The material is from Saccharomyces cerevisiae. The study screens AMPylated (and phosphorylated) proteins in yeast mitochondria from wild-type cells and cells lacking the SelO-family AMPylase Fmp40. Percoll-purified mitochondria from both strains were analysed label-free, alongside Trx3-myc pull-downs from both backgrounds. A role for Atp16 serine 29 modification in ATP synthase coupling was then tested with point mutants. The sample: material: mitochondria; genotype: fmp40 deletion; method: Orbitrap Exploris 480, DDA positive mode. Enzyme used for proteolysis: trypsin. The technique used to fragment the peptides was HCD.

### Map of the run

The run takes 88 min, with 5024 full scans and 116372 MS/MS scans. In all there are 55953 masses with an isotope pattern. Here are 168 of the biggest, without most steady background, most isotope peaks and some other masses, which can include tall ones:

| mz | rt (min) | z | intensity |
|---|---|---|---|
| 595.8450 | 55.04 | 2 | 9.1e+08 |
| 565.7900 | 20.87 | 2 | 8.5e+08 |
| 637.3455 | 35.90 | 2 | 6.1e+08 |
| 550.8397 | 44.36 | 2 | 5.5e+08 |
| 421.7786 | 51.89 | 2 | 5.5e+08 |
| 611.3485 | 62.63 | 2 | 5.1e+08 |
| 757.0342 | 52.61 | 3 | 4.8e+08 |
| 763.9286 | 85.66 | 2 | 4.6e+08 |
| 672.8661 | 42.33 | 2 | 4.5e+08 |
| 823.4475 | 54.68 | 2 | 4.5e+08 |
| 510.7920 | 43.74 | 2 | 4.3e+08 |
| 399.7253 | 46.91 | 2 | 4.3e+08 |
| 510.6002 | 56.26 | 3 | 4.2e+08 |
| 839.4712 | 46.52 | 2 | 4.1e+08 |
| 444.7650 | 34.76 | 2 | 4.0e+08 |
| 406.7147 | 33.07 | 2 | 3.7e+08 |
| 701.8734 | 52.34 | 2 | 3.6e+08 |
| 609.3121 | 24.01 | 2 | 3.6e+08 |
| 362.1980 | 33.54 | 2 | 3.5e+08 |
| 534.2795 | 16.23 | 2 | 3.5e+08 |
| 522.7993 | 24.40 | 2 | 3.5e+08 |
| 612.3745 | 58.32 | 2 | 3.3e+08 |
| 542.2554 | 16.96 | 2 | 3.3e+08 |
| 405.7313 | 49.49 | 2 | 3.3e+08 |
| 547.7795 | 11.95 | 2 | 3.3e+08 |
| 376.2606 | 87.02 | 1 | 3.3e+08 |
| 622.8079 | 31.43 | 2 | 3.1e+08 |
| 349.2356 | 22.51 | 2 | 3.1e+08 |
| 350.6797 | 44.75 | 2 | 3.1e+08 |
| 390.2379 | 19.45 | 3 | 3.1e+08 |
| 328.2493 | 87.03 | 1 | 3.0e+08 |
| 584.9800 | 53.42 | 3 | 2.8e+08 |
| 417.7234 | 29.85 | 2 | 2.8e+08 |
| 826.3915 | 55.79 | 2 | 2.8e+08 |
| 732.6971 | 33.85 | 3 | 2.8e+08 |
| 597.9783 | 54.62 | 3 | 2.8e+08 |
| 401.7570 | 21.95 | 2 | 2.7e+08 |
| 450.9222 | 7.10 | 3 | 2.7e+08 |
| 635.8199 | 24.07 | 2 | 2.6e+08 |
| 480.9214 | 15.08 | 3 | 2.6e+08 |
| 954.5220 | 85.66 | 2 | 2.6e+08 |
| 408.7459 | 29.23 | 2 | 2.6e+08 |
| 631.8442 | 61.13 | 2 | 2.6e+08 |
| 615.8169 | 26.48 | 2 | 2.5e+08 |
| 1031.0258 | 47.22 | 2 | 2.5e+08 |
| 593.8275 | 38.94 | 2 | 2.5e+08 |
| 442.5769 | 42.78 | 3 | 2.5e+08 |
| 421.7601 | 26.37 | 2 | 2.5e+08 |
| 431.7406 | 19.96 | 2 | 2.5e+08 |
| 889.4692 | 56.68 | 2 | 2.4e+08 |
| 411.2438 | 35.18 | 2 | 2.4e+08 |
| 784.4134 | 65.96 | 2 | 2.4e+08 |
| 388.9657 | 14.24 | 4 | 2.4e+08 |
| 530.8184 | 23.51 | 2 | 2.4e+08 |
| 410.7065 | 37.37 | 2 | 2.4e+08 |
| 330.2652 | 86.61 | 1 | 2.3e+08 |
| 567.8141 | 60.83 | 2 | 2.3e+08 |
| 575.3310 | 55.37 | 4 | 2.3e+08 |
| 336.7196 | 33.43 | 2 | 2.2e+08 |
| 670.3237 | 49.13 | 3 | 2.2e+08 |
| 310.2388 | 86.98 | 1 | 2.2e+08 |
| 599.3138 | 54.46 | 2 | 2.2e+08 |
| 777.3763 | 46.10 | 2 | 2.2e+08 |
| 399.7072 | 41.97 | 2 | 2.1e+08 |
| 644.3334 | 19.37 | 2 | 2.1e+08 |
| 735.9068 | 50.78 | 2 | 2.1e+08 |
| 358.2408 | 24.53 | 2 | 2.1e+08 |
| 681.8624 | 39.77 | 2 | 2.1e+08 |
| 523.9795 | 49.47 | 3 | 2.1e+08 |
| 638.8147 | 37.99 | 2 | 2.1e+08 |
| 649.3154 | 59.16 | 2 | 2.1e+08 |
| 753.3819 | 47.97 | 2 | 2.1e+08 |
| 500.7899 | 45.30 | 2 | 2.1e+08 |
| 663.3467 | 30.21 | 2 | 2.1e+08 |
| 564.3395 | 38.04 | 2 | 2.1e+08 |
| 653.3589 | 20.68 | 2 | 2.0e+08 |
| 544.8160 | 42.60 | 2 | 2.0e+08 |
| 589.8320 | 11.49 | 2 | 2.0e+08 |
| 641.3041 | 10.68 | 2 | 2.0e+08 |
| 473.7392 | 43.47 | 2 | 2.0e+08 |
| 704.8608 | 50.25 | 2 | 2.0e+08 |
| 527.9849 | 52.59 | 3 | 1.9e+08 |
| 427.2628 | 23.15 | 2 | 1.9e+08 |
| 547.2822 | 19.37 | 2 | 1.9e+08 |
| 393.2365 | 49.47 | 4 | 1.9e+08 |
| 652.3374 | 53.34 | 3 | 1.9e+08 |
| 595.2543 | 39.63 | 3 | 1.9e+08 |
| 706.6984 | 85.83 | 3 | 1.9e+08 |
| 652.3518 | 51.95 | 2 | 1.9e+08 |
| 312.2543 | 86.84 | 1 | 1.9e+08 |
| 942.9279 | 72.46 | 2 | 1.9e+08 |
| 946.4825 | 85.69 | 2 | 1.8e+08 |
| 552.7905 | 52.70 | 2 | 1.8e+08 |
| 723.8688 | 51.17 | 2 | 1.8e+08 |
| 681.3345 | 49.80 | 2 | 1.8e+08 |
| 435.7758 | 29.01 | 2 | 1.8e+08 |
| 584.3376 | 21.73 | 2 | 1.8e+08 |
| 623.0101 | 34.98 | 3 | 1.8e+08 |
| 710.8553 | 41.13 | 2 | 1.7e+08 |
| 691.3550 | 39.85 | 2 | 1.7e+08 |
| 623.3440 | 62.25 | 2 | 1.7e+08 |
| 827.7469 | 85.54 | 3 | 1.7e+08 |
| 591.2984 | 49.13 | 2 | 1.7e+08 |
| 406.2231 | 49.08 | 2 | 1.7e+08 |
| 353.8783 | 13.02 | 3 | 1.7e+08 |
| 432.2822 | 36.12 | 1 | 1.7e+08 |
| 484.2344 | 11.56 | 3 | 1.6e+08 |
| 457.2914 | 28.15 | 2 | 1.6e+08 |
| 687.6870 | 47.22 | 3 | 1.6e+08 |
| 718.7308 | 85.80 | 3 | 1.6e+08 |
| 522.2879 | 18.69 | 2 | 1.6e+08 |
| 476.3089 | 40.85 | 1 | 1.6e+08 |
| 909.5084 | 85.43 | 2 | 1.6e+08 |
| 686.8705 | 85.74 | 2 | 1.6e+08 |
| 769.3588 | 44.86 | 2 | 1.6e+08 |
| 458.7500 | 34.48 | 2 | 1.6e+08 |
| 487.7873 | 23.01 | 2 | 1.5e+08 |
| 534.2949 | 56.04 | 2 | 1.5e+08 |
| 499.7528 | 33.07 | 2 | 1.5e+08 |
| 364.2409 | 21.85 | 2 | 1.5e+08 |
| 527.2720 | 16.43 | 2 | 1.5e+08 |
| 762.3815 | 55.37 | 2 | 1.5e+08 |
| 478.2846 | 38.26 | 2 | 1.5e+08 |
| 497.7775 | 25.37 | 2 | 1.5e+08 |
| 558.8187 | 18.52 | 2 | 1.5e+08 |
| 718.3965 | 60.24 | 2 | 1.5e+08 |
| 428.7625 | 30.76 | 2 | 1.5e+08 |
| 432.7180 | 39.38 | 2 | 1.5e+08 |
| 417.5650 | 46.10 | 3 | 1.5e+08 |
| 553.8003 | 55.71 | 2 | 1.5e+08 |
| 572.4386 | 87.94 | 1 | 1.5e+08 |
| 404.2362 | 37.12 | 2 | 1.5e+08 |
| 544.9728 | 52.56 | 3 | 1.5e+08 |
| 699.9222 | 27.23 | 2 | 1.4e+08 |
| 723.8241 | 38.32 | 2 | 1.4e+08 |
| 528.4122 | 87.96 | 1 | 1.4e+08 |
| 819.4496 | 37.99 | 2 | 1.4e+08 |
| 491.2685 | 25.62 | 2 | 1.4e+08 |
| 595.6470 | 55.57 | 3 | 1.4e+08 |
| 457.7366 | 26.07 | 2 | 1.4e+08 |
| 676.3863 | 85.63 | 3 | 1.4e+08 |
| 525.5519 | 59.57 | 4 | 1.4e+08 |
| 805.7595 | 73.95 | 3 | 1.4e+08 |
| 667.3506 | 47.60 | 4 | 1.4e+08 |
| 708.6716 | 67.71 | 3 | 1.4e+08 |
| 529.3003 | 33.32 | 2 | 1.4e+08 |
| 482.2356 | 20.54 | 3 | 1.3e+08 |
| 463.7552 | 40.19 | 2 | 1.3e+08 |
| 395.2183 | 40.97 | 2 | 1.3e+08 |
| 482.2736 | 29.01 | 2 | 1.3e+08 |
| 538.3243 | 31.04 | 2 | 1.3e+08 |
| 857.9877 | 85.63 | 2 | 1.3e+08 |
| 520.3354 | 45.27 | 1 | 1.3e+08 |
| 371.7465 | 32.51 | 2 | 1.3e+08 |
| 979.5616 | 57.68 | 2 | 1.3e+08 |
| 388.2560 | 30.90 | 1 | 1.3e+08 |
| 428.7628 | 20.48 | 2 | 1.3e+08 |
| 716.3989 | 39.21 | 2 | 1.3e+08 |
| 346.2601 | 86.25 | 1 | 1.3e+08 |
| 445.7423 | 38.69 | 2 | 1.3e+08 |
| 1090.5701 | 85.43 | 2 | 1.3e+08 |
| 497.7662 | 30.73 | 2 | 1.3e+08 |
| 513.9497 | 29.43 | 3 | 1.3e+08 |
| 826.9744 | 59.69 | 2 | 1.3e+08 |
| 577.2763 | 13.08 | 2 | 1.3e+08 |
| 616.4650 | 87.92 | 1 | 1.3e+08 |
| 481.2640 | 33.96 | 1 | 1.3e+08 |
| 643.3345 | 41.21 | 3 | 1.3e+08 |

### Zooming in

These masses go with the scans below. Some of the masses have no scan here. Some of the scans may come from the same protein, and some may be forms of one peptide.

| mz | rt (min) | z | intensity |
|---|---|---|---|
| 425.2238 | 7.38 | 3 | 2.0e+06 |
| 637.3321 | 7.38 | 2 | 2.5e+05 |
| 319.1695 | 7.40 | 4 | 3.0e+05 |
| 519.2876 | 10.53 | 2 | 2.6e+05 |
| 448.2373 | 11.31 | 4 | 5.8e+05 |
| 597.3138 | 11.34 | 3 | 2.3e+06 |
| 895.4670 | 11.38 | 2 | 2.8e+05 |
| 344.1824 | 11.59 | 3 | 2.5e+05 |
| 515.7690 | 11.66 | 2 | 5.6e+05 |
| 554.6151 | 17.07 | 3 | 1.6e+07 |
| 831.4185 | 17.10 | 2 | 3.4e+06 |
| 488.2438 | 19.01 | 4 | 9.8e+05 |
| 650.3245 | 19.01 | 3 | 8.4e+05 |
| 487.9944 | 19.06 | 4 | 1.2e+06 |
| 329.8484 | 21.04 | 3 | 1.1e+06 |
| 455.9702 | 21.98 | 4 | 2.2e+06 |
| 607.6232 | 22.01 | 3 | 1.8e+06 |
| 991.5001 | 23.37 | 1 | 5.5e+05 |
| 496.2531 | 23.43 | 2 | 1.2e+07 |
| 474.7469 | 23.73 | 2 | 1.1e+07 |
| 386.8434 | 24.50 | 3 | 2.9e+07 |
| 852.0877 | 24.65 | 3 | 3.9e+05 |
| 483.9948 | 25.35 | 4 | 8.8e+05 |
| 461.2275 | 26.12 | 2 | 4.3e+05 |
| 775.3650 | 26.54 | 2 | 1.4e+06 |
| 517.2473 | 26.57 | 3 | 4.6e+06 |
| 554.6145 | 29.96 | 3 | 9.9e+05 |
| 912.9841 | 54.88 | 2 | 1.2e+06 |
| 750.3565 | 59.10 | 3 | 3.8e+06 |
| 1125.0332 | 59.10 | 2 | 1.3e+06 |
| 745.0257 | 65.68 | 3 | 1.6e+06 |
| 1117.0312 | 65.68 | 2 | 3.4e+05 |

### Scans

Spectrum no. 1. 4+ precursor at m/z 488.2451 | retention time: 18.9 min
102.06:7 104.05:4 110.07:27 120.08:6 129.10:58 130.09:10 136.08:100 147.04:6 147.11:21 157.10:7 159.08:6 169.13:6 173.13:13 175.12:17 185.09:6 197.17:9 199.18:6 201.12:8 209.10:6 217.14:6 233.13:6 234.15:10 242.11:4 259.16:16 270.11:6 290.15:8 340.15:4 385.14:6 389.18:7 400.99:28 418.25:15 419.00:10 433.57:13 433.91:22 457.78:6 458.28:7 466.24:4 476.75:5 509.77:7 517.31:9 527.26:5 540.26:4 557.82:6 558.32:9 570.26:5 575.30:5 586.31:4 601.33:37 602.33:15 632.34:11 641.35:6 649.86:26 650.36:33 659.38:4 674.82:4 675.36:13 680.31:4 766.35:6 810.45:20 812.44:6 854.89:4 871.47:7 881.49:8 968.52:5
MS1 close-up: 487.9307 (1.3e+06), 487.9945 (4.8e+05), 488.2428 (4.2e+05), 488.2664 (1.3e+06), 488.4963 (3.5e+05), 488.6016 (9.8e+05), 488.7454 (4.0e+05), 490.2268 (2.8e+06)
Interpreted peaks: y1 (175.12), y2 (290.15), y3 (418.25), y4 (517.31), y4++ (259.16), y5 (632.34), y8-CH4SO (871.47), b3-H2O++ (169.13), b9-H2O++ (527.26), Imm-E (102.06), Imm-M (104.05), Imm-H (110.07), Imm-Y (136.08)
Top candidate: KILDEDHYGM[+15.9949]VDVKDR via the M+1 peak (85%); or anything else (15%)
Protein: Lon protease homolog, mitochondrial (PIM1, P36775)

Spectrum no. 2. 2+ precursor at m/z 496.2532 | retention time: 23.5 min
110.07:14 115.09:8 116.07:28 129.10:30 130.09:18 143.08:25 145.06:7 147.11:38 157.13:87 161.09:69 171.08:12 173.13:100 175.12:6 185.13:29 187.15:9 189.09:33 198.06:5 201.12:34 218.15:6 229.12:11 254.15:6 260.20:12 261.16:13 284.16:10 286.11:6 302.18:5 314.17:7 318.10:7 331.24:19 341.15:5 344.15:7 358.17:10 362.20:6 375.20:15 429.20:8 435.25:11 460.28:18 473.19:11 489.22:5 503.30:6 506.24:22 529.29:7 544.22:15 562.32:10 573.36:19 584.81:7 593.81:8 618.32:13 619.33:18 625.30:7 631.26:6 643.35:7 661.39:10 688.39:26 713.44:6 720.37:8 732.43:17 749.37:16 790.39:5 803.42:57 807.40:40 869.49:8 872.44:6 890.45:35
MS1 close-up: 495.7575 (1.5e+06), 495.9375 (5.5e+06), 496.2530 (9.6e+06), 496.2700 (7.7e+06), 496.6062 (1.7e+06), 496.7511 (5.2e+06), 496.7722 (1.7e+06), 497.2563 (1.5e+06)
Interpreted peaks: y1 (147.11), y2 (260.20), y3 (331.24), y4 (460.28), y5 (573.36), y6 (688.39), y7 (803.42), y8 (890.45), b2 (189.09), y1-H2O (129.10), y1-NH3 (130.09), y8-H2O (872.44), b2-H2O (171.08), b3-H2O (286.11), a2 (161.09), int. IEA (314.17), int. SDD (318.10), int. DDI (344.15), int. DIEA (429.20), int. DDIE (473.19)
Top candidate: TSDDIEALK (99%)
Protein: Lon protease homolog, mitochondrial (PIM1, P36775)
Probable co-eluting peptide: ALSTIMNNK (2+), giving b2 (185.13), y2 (261.16), y3 (375.20), y4 (506.24), y5 (619.33), y6 (720.37), y7 (807.40)

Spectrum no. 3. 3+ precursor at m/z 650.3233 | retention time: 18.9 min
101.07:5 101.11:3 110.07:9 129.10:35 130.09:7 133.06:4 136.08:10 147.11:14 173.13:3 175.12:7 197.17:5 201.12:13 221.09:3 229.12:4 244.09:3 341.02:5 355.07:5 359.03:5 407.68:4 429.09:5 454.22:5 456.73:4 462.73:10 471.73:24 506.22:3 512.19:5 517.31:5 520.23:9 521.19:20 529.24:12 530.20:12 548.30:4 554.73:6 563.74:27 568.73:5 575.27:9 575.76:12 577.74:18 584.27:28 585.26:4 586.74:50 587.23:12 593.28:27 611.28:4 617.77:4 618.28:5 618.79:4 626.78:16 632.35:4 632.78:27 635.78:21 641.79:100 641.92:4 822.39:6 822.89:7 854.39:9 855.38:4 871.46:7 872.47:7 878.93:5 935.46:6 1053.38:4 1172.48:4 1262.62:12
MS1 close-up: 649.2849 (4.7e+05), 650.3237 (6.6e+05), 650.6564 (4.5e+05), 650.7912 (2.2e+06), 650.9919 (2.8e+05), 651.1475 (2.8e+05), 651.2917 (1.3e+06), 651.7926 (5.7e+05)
Interpreted peaks: y1 (175.12), y4 (517.31), y5 (632.35), y8 (935.46), y14++ (854.39), y14-CH4SO++ (822.39), b15-H2O++ (878.93), a1 (101.11), Imm-H (110.07), Imm-Y (136.08), y14-CH4SO++ isotope (822.89)
Top candidate: KILDEDHYGM[+15.9949]VDVKDR (90%)
Protein: Lon protease homolog, mitochondrial (PIM1, P36775)

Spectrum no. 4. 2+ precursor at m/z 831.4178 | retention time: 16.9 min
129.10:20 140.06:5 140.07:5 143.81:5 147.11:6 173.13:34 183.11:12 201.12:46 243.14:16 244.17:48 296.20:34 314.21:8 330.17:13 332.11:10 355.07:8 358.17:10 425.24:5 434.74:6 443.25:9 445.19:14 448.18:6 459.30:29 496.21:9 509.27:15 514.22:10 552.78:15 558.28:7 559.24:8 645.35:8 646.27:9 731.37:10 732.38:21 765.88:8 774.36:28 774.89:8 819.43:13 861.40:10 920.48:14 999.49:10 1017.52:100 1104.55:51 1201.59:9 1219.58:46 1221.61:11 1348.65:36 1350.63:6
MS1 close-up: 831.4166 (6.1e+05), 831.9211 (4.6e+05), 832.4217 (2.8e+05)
Interpreted peaks: y1 (147.11), y2 (244.17), y4 (459.30), y6 (645.35), y7 (732.38), y8 (819.43), y9 (920.48), y10 (1017.52), y10++ (509.27), y11 (1104.55), y11++ (552.78), y12 (1219.58), y13 (1348.65), y14++ (731.37), y15++ (774.89), b2 (201.12), b3 (314.21), b4 (443.25), b5 (558.28), y1-H2O (129.10), y12-H2O (1201.59), y15-H2O++ (765.88), b2-H2O (183.11), b3-H2O (296.20), b4-H2O (425.24), a2 (173.13), int. IE (243.14), int. SIE (330.17), int. EDS (332.11), int. SIED (445.19), int. PTSSAD (559.24)
Top candidate: LSIEDSPTSSADSKPK (99%)
Protein: Lon protease homolog, mitochondrial (PIM1, P36775)

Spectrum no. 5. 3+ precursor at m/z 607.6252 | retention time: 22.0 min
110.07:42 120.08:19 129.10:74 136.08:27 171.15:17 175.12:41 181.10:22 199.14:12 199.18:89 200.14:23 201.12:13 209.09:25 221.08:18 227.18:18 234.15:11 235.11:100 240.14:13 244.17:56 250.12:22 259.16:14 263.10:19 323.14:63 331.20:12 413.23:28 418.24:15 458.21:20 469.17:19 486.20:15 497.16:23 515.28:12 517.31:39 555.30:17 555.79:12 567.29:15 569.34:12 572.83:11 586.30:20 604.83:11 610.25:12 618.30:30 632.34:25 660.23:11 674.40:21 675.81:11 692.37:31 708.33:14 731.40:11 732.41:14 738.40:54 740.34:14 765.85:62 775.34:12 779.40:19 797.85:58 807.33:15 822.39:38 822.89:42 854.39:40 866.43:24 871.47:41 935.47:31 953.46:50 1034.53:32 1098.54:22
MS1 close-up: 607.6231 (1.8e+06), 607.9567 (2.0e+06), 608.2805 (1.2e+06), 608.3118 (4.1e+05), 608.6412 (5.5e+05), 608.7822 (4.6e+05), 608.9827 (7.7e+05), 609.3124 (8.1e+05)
Compared with scan 3, the neutral mass is about 128.09 Da lighter. Shared peaks include scan 3's y1, y4, y5, y8 and y14++.
Interpreted peaks: y1 (175.12), y3 (418.24), y4 (517.31), y4++ (259.16), y5 (632.34), y6 (731.40), y8 (935.47), y9 (1098.54), y10++ (618.30), y11++ (675.81), y12++ (740.34), y13++ (797.85), y14++ (854.39), b2 (227.18), y8-CH4SO (871.47), y9-CH4SO (1034.53), y10-CH4SO++ (586.30), y12-CH4SO++ (708.33), y13-CH4SO++ (765.85), y14-CH4SO++ (822.39), a2 (199.18), int. DEDH (497.16), Imm-H (110.07), Imm-Y (136.08), y14-CH4SO++ isotope (822.89)
Top candidate: ILDEDHYGM[+15.9949]VDVKDR (99%)
Protein: Lon protease homolog, mitochondrial (PIM1, P36775)
Probable co-eluting peptide: DFSSSPTYSPK (2+), giving y2 (244.17), b2 (263.10), y3 (331.20), y6 (692.37), y7 (779.40), y8 (866.43), y9 (953.46)

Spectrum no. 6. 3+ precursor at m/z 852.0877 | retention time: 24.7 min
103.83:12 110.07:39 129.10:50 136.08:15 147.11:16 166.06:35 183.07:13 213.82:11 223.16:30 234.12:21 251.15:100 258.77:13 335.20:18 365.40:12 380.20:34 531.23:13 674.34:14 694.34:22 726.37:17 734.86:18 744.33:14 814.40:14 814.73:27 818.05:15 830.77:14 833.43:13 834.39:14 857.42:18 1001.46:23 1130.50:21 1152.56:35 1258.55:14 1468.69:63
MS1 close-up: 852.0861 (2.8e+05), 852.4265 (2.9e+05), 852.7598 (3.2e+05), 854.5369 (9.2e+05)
Interpreted peaks: y1 (147.11), y3 (335.20), y7 (694.34), y10 (1001.46), y11 (1130.50), y14 (1468.69), y14++ (734.86), y21++ (1152.56), y22+++ (814.40), b2 (251.15), b3 (380.20), b7 (857.42), y1-H2O (129.10), a2 (223.16), Imm-H (110.07), Imm-Y (136.08), y22+++ isotope (814.73)
Top candidate: LHESLYNTKPLQESGYSSANTSK (90%)
Protein: MIOREX complex component 6 (MRX6, P48564)

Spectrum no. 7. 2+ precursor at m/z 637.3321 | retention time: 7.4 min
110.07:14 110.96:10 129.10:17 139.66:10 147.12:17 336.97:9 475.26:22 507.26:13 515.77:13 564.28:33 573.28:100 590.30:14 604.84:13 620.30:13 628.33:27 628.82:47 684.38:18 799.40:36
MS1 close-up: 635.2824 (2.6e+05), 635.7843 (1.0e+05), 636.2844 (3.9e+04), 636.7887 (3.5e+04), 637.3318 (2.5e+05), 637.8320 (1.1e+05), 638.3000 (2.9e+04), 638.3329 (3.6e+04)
Interpreted peaks: y1 (147.12), y4 (475.26), y5 (590.30), b6 (684.38), b7 (799.40), b10++ (564.28), y1-H2O (129.10), p-H2O++ (628.33), p-NH3++ (628.82)
Top candidate: RELGIDDGRDK (90%)
Protein: Lon protease homolog, mitochondrial (PIM1, P36775)

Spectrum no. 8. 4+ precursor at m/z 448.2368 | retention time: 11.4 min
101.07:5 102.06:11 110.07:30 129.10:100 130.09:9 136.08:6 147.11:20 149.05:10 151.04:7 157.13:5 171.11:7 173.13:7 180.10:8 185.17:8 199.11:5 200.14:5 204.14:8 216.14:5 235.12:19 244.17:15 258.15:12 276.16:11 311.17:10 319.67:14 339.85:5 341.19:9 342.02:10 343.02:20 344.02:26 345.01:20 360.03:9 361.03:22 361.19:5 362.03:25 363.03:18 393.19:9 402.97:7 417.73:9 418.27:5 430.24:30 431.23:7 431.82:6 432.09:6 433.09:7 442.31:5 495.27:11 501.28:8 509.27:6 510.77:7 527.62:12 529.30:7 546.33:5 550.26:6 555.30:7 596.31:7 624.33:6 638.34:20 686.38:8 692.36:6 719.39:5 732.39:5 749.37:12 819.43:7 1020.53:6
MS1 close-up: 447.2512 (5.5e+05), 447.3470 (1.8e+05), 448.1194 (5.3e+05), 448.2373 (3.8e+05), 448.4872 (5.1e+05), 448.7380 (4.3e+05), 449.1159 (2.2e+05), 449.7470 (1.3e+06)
Compared with scan 4, this peptide measures about 128.10 Da heavier. Recurring here: that scan's y1, y2, y7, y8 and y10++. Moved by the same mass: that scan's b3 to 442.31 (b4 here), b5 to 686.38 (b6 here).
Interpreted peaks: y1 (147.11), y2 (244.17), y7 (732.39), y8 (819.43), y10++ (509.27), y10+++ (339.85), b4 (442.31), b6 (686.38), y1-H2O (129.10), y1-NH3 (130.09), Imm-E (102.06)
Top candidate: KLSIEDSPTSSADSKPK (90%)
Protein: Lon protease homolog, mitochondrial (PIM1, P36775)

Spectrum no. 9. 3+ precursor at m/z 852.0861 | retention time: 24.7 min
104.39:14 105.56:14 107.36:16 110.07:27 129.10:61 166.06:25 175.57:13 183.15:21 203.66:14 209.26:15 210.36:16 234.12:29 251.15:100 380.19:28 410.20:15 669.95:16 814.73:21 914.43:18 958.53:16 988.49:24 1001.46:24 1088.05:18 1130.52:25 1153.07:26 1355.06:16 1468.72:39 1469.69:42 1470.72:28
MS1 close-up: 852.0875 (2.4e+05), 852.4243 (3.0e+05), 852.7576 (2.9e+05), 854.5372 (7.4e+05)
Same precursor as scan 6 and at about the same time. Recurring here: that scan's b2, b3, y10, y11 and y14.
Interpreted peaks: y9 (914.43), y10 (1001.46), y11 (1130.52), y14 (1468.72), y20++ (1088.05), b2 (251.15), b3 (380.19), y1-H2O (129.10), Imm-H (110.07)
Top candidate: LHESLYNTKPLQESGYSSANTSK (90%)
Protein: MIOREX complex component 6 (MRX6, P48564)

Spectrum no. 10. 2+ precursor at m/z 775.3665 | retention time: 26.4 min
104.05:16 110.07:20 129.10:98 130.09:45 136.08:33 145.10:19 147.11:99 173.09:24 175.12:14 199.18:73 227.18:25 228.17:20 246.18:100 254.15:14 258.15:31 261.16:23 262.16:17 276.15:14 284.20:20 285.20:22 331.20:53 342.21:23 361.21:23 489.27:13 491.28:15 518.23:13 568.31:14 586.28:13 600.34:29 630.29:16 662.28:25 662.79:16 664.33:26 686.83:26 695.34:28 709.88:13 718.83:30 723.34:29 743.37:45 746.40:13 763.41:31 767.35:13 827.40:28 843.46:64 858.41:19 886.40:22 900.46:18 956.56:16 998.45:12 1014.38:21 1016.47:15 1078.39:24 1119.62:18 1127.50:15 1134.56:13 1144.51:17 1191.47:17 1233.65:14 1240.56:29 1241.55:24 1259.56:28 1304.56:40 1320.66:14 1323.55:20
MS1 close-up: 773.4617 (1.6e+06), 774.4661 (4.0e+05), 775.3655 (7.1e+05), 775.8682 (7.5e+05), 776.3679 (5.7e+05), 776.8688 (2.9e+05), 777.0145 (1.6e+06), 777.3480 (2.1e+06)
Relative to scan 5, the neutral mass is about 271.14 Da lighter. Recurring here: scan 5's b2. Moved by the same mass: that scan's y3 to 147.11 (y1 here), y4 to 246.18 (y2 here), y5 to 361.21 (y3 here), y8 to 664.33 (y6 here), y9 to 827.40 (y7 here).
Interpreted peaks: y1 (147.11), y2 (246.18), y3 (361.21), y6 (664.33), y7 (827.40), y11 (1323.55), y11++ (662.28), y12++ (718.83), b2 (227.18), b3 (342.21), b5 (586.28), b6 (723.34), b7 (886.40), b11 (1304.56), y1-H2O (129.10), y1-NH3 (130.09), y2-H2O (228.17), y6-CH4SO (600.34), y7-CH4SO (763.41), y11-CH4SO (1259.56), y11-CH4SO++ (630.29), y12-CH4SO++ (686.83), b11-CH4SO (1240.56), a2 (199.18), a6 (695.34), p-CH4SO++ (743.37), Imm-M (104.05), Imm-H (110.07), Imm-Y (136.08)
Top candidate: ILDEDHYGM[+15.9949]VDVK (99%)
Protein: Lon protease homolog, mitochondrial (PIM1, P36775)

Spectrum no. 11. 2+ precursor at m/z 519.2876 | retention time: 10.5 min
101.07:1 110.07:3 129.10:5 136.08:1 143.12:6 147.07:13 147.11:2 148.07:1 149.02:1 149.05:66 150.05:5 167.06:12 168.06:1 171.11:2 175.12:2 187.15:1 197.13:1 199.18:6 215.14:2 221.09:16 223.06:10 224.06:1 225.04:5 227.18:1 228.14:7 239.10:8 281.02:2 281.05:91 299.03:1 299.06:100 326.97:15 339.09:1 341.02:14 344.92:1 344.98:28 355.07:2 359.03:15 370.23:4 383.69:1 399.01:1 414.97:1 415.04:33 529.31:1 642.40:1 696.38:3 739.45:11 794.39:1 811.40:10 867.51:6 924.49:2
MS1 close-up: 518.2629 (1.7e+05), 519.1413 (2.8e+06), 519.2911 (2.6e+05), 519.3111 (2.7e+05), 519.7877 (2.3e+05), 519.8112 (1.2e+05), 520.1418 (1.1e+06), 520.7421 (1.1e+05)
Interpreted peaks: y1 (175.12), y5 (696.38), y6 (811.40), y7 (924.49), b2 (227.18), a2 (199.18), Imm-Y (136.08)
Top candidate: LIDTYKER (90%)
Protein: Lon protease homolog, mitochondrial (PIM1, P36775)

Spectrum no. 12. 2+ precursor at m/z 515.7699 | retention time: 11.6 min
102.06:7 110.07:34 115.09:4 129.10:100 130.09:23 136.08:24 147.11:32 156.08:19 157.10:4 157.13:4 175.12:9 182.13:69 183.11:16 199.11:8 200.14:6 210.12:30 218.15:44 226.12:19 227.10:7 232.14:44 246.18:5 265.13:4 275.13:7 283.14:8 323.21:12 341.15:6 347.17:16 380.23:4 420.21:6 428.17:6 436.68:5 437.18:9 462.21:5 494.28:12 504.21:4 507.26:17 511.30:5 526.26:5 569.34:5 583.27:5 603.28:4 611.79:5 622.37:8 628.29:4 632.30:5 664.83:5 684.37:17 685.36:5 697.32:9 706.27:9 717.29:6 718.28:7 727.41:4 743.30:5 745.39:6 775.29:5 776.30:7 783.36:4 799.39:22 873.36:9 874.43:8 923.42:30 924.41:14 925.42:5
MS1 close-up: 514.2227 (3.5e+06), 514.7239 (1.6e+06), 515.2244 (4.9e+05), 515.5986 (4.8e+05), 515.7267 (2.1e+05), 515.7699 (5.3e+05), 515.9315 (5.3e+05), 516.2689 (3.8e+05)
Against scan 7, the neutral mass is about 243.12 Da lighter. Shared peaks include scan 7's b6 and b7. Shifted by that mass: that scan's y4 to 232.14 (y2 here), y5 to 347.17 (y3 here).
Interpreted peaks: y1 (175.12), y2 (232.14), y3 (347.17), y6 (632.30), y7 (745.39), y8 (874.43), b5 (569.34), b6 (684.37), b7 (799.39), p-NH3++ (507.26), Imm-E (102.06)
Top candidate: RELGIDDGR (99%)
Protein: Lon protease homolog, mitochondrial (PIM1, P36775)

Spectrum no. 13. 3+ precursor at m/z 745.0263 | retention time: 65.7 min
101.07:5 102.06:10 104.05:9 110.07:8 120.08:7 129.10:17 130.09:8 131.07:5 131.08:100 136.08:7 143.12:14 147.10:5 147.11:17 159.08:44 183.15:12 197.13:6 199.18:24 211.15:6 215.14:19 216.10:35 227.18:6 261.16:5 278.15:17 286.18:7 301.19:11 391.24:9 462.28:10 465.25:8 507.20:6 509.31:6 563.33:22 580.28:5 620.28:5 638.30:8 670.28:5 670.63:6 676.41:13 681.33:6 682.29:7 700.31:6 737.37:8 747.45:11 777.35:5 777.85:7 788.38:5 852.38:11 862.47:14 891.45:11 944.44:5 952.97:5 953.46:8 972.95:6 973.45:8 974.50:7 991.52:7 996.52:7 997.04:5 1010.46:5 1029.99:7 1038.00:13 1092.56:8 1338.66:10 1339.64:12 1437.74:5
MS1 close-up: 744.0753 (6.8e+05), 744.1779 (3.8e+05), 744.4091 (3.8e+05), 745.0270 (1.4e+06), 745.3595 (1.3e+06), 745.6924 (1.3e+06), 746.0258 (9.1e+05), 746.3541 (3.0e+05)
Interpreted peaks: y1 (147.11), y2 (278.15), y3 (391.24), y4 (462.28), y5 (563.33), y6 (676.41), y7 (747.45), y8 (862.47), y9 (991.52), y10 (1092.56), y12 (1338.66), y19++ (1038.00), b2 (159.08), b3 (216.10), b10 (1010.46), y1-H2O (129.10), y1-NH3 (130.09), y2-NH3++ (131.07), y9-NH3 (974.50), y17-NH3++ (944.44), a2 (131.08), int. IT-H2O (197.13), int. IT (215.14), int. AIT (286.18), Imm-E (102.06), Imm-M (104.05), Imm-H (110.07)
Top candidate: SAGLENSHVDMTEDAITALMK (99%)
Protein: Lon protease homolog, mitochondrial (PIM1, P36775)

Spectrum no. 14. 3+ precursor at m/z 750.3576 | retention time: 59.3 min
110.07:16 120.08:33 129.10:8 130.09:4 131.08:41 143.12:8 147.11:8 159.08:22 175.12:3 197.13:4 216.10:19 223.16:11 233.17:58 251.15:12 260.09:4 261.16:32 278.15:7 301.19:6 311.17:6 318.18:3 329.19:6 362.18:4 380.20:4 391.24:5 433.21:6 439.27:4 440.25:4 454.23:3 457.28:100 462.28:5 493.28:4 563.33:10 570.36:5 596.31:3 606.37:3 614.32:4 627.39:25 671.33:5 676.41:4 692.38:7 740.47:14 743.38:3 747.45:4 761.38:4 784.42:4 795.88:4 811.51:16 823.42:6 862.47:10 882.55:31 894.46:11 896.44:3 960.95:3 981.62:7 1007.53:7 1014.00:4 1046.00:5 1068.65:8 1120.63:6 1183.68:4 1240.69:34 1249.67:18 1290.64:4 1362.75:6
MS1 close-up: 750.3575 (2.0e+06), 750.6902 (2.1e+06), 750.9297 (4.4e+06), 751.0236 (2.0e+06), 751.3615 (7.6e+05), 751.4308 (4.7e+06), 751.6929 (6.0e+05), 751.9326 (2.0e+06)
Compared with scan 13, the neutral mass is about 15.99 Da heavier. Shared peaks include that scan's y1, y2, y3, y4, y5, y6, y7 and y8. Moved by the same mass, divided by the ion's charge: scan 13's y19++ to 1046.00.
Interpreted peaks: y1 (147.11), y2 (278.15), y3 (391.24), y4 (462.28), y5 (563.33), y6 (676.41), y7 (747.45), y8 (862.47), y14++ (795.88), y17++ (960.95), y19++ (1046.00), b2 (159.08), b3 (216.10), b4 (329.19), y1-H2O (129.10), y1-NH3 (130.09), y19-CH4SO++ (1014.00), b4-H2O (311.17), a2 (131.08), a4 (301.19), Imm-H (110.07)
Top candidate: SAGLENSHVDM[+15.9949]TEDAITALMK (99%)
Protein: Lon protease homolog, mitochondrial (PIM1, P36775)

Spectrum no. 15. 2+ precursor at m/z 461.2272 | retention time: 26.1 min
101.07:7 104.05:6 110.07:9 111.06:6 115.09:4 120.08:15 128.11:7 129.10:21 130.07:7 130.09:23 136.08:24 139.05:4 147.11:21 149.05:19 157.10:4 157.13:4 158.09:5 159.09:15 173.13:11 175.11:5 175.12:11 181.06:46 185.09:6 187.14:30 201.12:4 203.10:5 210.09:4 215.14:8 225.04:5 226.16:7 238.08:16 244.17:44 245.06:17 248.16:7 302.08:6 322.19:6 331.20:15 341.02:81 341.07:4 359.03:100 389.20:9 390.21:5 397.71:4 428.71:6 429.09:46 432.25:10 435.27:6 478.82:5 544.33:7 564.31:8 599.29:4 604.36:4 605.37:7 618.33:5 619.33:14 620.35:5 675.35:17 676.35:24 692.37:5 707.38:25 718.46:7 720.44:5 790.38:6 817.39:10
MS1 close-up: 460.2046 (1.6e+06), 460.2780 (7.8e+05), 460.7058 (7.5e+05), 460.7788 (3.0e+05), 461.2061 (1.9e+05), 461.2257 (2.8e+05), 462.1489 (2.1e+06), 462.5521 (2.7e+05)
Interpreted peaks: y1 (175.12), y2 (322.19), y3 (435.27), y4 (564.31), y5 (692.37), y1-NH3 (158.09), y5-NH3 (675.35), y6-NH3 (790.38), Imm-Q (101.07), Imm-F (120.08)
Top candidate: NDQELFR (90%)
Protein: MIOREX complex component 6 (MRX6, P48564)

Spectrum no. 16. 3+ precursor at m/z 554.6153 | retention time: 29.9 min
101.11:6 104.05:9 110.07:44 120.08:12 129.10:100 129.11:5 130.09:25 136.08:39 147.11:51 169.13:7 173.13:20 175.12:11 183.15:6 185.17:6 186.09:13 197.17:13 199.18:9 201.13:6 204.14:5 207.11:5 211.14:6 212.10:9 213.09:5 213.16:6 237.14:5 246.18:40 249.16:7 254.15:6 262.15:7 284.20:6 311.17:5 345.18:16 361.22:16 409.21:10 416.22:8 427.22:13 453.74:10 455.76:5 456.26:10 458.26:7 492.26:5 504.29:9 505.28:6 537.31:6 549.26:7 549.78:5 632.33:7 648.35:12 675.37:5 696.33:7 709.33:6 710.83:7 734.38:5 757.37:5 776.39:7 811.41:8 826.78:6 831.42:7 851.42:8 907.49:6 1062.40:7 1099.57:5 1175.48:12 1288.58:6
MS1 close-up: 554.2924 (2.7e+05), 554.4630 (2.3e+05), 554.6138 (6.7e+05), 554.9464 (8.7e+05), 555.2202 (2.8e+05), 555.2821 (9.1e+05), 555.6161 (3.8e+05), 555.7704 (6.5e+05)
Interpreted peaks: y1 (147.11), y2 (246.18), y6 (648.35), y7 (811.41), y12++ (710.83), b7 (851.42), y1-H2O (129.10), y1-NH3 (130.09), b3-H2O++ (169.13), a1 (101.11), p++ (831.42), Imm-M (104.05), Imm-H (110.07), Imm-Y (136.08)
Top candidate: KILDEDHYGMVDVK (90%)
Protein: Lon protease homolog, mitochondrial (PIM1, P36775)

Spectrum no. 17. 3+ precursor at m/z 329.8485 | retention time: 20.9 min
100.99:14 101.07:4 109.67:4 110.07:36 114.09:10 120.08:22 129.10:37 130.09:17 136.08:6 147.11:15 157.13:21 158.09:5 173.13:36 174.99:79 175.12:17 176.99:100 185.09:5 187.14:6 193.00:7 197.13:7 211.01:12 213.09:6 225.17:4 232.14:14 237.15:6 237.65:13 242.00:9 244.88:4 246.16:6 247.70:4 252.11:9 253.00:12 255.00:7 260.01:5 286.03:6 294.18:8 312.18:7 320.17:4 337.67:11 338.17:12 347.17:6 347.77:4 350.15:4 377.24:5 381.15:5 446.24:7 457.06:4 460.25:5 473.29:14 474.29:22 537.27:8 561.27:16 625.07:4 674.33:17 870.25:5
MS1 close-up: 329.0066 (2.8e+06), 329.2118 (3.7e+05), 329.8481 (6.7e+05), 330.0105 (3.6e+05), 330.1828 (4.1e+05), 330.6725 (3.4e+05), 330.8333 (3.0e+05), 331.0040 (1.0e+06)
Interpreted peaks: y1 (147.11), y2 (294.18), y4 (537.27), y5 (674.33), y5++ (337.67), y1-H2O (129.10), y1-NH3 (130.09), a2 (173.13), int. HNE (381.15), Imm-H (110.07), Imm-F (120.08)
Top candidate: LSIHNEFK (95%)
Protein: MIOREX complex component 6 (MRX6, P48564)

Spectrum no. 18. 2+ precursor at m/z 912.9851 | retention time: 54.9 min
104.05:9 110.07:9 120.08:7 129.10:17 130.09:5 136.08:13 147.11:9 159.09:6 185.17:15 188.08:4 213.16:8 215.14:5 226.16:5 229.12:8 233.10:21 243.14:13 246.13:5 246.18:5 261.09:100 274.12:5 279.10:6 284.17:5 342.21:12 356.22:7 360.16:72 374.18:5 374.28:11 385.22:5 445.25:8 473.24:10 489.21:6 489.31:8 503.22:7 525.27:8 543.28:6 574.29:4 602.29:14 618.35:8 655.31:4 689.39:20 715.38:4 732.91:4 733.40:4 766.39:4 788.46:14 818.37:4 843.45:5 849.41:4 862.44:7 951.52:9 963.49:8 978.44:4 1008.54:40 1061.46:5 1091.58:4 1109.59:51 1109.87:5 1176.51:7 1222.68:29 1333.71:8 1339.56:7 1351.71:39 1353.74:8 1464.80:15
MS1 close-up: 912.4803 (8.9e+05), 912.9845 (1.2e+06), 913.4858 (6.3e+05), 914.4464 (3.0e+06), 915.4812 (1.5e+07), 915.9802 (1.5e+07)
Interpreted peaks: y1 (147.11), y2 (246.18), y3 (374.28), y4 (489.31), y5 (618.35), y6 (689.39), y7 (788.46), y8 (951.52), y9 (1008.54), y10 (1109.59), y11 (1222.68), y12 (1351.71), y13 (1464.80), y13++ (732.91), b2 (261.09), b3 (360.16), b4 (473.24), b5 (602.29), b6 (715.38), y1-H2O (129.10), y1-NH3 (130.09), y10-H2O (1091.58), y12-H2O (1333.71), a2 (233.10), a4 (445.25), a5 (574.29), int. VI-CO (185.17), int. VI (213.16), int. LT (215.14), int. EV (229.12), int. IE (243.14), int. EVI (342.21), int. IEL (356.22), Imm-M (104.05), Imm-Y (136.08)
Top candidate: MEVIELTGYVAEDKVK via the M+1 peak (99%)
Protein: Lon protease homolog, mitochondrial (PIM1, P36775)

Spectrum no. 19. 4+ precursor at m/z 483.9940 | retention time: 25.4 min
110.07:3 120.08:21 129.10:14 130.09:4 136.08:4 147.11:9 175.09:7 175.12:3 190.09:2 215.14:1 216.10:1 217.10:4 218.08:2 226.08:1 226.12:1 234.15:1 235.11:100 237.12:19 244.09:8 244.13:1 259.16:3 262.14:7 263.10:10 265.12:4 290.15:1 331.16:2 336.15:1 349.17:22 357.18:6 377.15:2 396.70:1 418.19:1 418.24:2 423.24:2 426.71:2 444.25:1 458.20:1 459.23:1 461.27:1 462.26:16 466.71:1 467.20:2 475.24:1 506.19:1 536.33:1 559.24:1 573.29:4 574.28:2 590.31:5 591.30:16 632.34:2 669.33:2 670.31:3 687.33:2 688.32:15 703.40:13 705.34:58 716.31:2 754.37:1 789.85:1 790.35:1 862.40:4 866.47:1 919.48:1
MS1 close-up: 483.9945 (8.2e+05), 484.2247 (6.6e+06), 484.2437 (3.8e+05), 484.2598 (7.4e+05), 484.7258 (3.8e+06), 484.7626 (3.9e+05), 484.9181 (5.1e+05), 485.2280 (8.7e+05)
Against scan 3, the neutral mass is about 16.00 Da lighter. Shared peaks include scan 3's y1 and y5. Shifted by that mass: scan 3's y8 to 919.48.
Interpreted peaks: y1 (175.12), y2 (290.15), y3 (418.24), y4++ (259.16), y5 (632.34), y8 (919.48), y13++ (789.85), b6-NH3++ (349.17), Imm-H (110.07), Imm-Y (136.08), y13++ isotope (790.35)
Top candidate: KILDEDHYGMVDVKDR (90%)
Protein: Lon protease homolog, mitochondrial (PIM1, P36775)
Probable co-eluting peptide: DFNELSDK (2+), giving y1 (147.11), b2 (263.10), b3 (377.15), y4 (462.26), b4 (506.19), y5 (591.30), y6 (705.34)

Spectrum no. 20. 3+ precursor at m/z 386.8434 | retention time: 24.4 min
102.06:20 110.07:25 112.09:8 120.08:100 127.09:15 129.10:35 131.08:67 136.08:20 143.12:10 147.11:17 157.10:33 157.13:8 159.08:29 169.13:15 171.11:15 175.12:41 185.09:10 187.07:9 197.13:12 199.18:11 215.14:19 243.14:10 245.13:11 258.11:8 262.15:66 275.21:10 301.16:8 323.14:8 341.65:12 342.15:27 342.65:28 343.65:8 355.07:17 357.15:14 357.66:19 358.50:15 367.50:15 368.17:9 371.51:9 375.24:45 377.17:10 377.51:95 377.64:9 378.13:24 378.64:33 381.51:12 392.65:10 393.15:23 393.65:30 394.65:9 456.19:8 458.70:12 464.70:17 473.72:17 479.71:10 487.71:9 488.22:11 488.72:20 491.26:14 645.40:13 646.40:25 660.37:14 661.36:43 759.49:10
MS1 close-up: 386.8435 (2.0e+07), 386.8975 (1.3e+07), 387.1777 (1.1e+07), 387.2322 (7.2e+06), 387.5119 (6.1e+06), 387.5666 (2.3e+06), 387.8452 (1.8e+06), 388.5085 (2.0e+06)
Interpreted peaks: none
Top candidate: no confident match

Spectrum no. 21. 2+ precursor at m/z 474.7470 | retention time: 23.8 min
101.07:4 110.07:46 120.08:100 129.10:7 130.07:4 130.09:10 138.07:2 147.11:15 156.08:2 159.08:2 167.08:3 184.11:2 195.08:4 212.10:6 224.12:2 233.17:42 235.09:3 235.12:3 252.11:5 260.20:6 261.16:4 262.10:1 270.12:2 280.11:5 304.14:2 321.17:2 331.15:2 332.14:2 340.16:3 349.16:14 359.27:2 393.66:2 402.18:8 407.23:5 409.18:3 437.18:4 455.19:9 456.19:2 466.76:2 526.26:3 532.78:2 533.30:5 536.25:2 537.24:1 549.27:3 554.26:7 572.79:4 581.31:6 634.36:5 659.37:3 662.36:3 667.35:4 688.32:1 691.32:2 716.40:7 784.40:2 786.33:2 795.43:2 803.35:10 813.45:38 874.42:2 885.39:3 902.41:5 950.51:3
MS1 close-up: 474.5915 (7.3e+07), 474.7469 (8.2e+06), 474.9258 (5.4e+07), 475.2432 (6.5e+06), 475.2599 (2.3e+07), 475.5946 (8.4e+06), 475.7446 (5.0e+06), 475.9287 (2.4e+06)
Interpreted peaks: y1 (147.11), y5 (549.27), y6 (662.36), b2 (159.08), y1-H2O (129.10), y1-NH3 (130.09), b6-H2O (554.26), Imm-Q (101.07)
Top candidate: TGQLGDVMK (90%)
Protein: Lon protease homolog, mitochondrial (PIM1, P36775)
Probable co-eluting peptide: FLPNHPGGQDVIK (3+), giving y2 (260.20), b2 (261.16), y3 (359.27), y6 (659.37), y8 (813.45), y9 (950.51)

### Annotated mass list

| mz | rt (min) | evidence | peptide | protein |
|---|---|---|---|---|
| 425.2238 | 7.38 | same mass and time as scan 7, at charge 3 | RELGIDDGRDK | PIM1 |
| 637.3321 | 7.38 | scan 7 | RELGIDDGRDK | PIM1 |
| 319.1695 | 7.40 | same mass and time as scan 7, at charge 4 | RELGIDDGRDK | PIM1 |
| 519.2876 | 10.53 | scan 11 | LIDTYKER | PIM1 |
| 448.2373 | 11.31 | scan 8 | KLSIEDSPTSSADSKPK | PIM1 |
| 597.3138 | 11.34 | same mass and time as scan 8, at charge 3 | KLSIEDSPTSSADSKPK | PIM1 |
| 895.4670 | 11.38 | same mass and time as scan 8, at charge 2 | KLSIEDSPTSSADSKPK | PIM1 |
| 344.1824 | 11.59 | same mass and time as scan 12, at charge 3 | RELGIDDGR | PIM1 |
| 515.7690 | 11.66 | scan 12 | RELGIDDGR | PIM1 |
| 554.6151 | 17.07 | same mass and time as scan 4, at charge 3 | LSIEDSPTSSADSKPK | PIM1 |
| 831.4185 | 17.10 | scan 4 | LSIEDSPTSSADSKPK | PIM1 |
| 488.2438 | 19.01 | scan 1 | KILDEDHYGM[+15.9949]VDVKDR via the M+1 peak | PIM1 |
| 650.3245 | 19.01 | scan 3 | KILDEDHYGM[+15.9949]VDVKDR | PIM1 |
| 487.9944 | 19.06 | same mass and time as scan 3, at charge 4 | KILDEDHYGM[+15.9949]VDVKDR | PIM1 |
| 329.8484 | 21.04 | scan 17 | LSIHNEFK | MRX6 |
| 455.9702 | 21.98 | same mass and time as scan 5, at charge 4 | ILDEDHYGM[+15.9949]VDVKDR | PIM1 |
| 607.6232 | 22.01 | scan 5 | ILDEDHYGM[+15.9949]VDVKDR | PIM1 |
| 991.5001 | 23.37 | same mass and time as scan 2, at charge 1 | TSDDIEALK | PIM1 |
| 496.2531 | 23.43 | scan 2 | TSDDIEALK | PIM1 |
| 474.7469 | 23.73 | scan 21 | TGQLGDVMK | PIM1 |
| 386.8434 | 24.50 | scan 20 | unknown | - |
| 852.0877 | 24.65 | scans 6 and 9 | LHESLYNTKPLQESGYSSANTSK | MRX6 |
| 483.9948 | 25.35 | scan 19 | KILDEDHYGMVDVKDR | PIM1 |
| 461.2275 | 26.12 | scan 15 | NDQELFR | MRX6 |
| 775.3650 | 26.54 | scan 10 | ILDEDHYGM[+15.9949]VDVK | PIM1 |
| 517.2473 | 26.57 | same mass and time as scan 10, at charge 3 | ILDEDHYGM[+15.9949]VDVK | PIM1 |
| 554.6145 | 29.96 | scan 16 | KILDEDHYGMVDVK | PIM1 |
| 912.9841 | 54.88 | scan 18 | MEVIELTGYVAEDKVK via the M+1 peak | PIM1 |
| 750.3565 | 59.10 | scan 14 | SAGLENSHVDM[+15.9949]TEDAITALMK | PIM1 |
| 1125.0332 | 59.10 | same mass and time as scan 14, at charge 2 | SAGLENSHVDM[+15.9949]TEDAITALMK | PIM1 |
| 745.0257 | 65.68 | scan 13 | SAGLENSHVDMTEDAITALMK | PIM1 |
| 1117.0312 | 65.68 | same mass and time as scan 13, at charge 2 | SAGLENSHVDMTEDAITALMK | PIM1 |

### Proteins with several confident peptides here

- Scans 1, 2, 3, 4, 5, 7, 8, 10, 11, 12, 13, 14, 16, 18, 19 and 21: 13 peptides of Lon protease homolog, mitochondrial (PIM1, P36775). These scans cover residues 515-533, 594-609, 763-778, 791-811, 840-856, 884-892 and 963-971 of its 1133 residues.
- Scans 6, 9, 15 and 17: 3 peptides of MIOREX complex component 6 (MRX6, P48564). These scans cover residues 285-307, 334-340 and 360-367 of its 524 residues.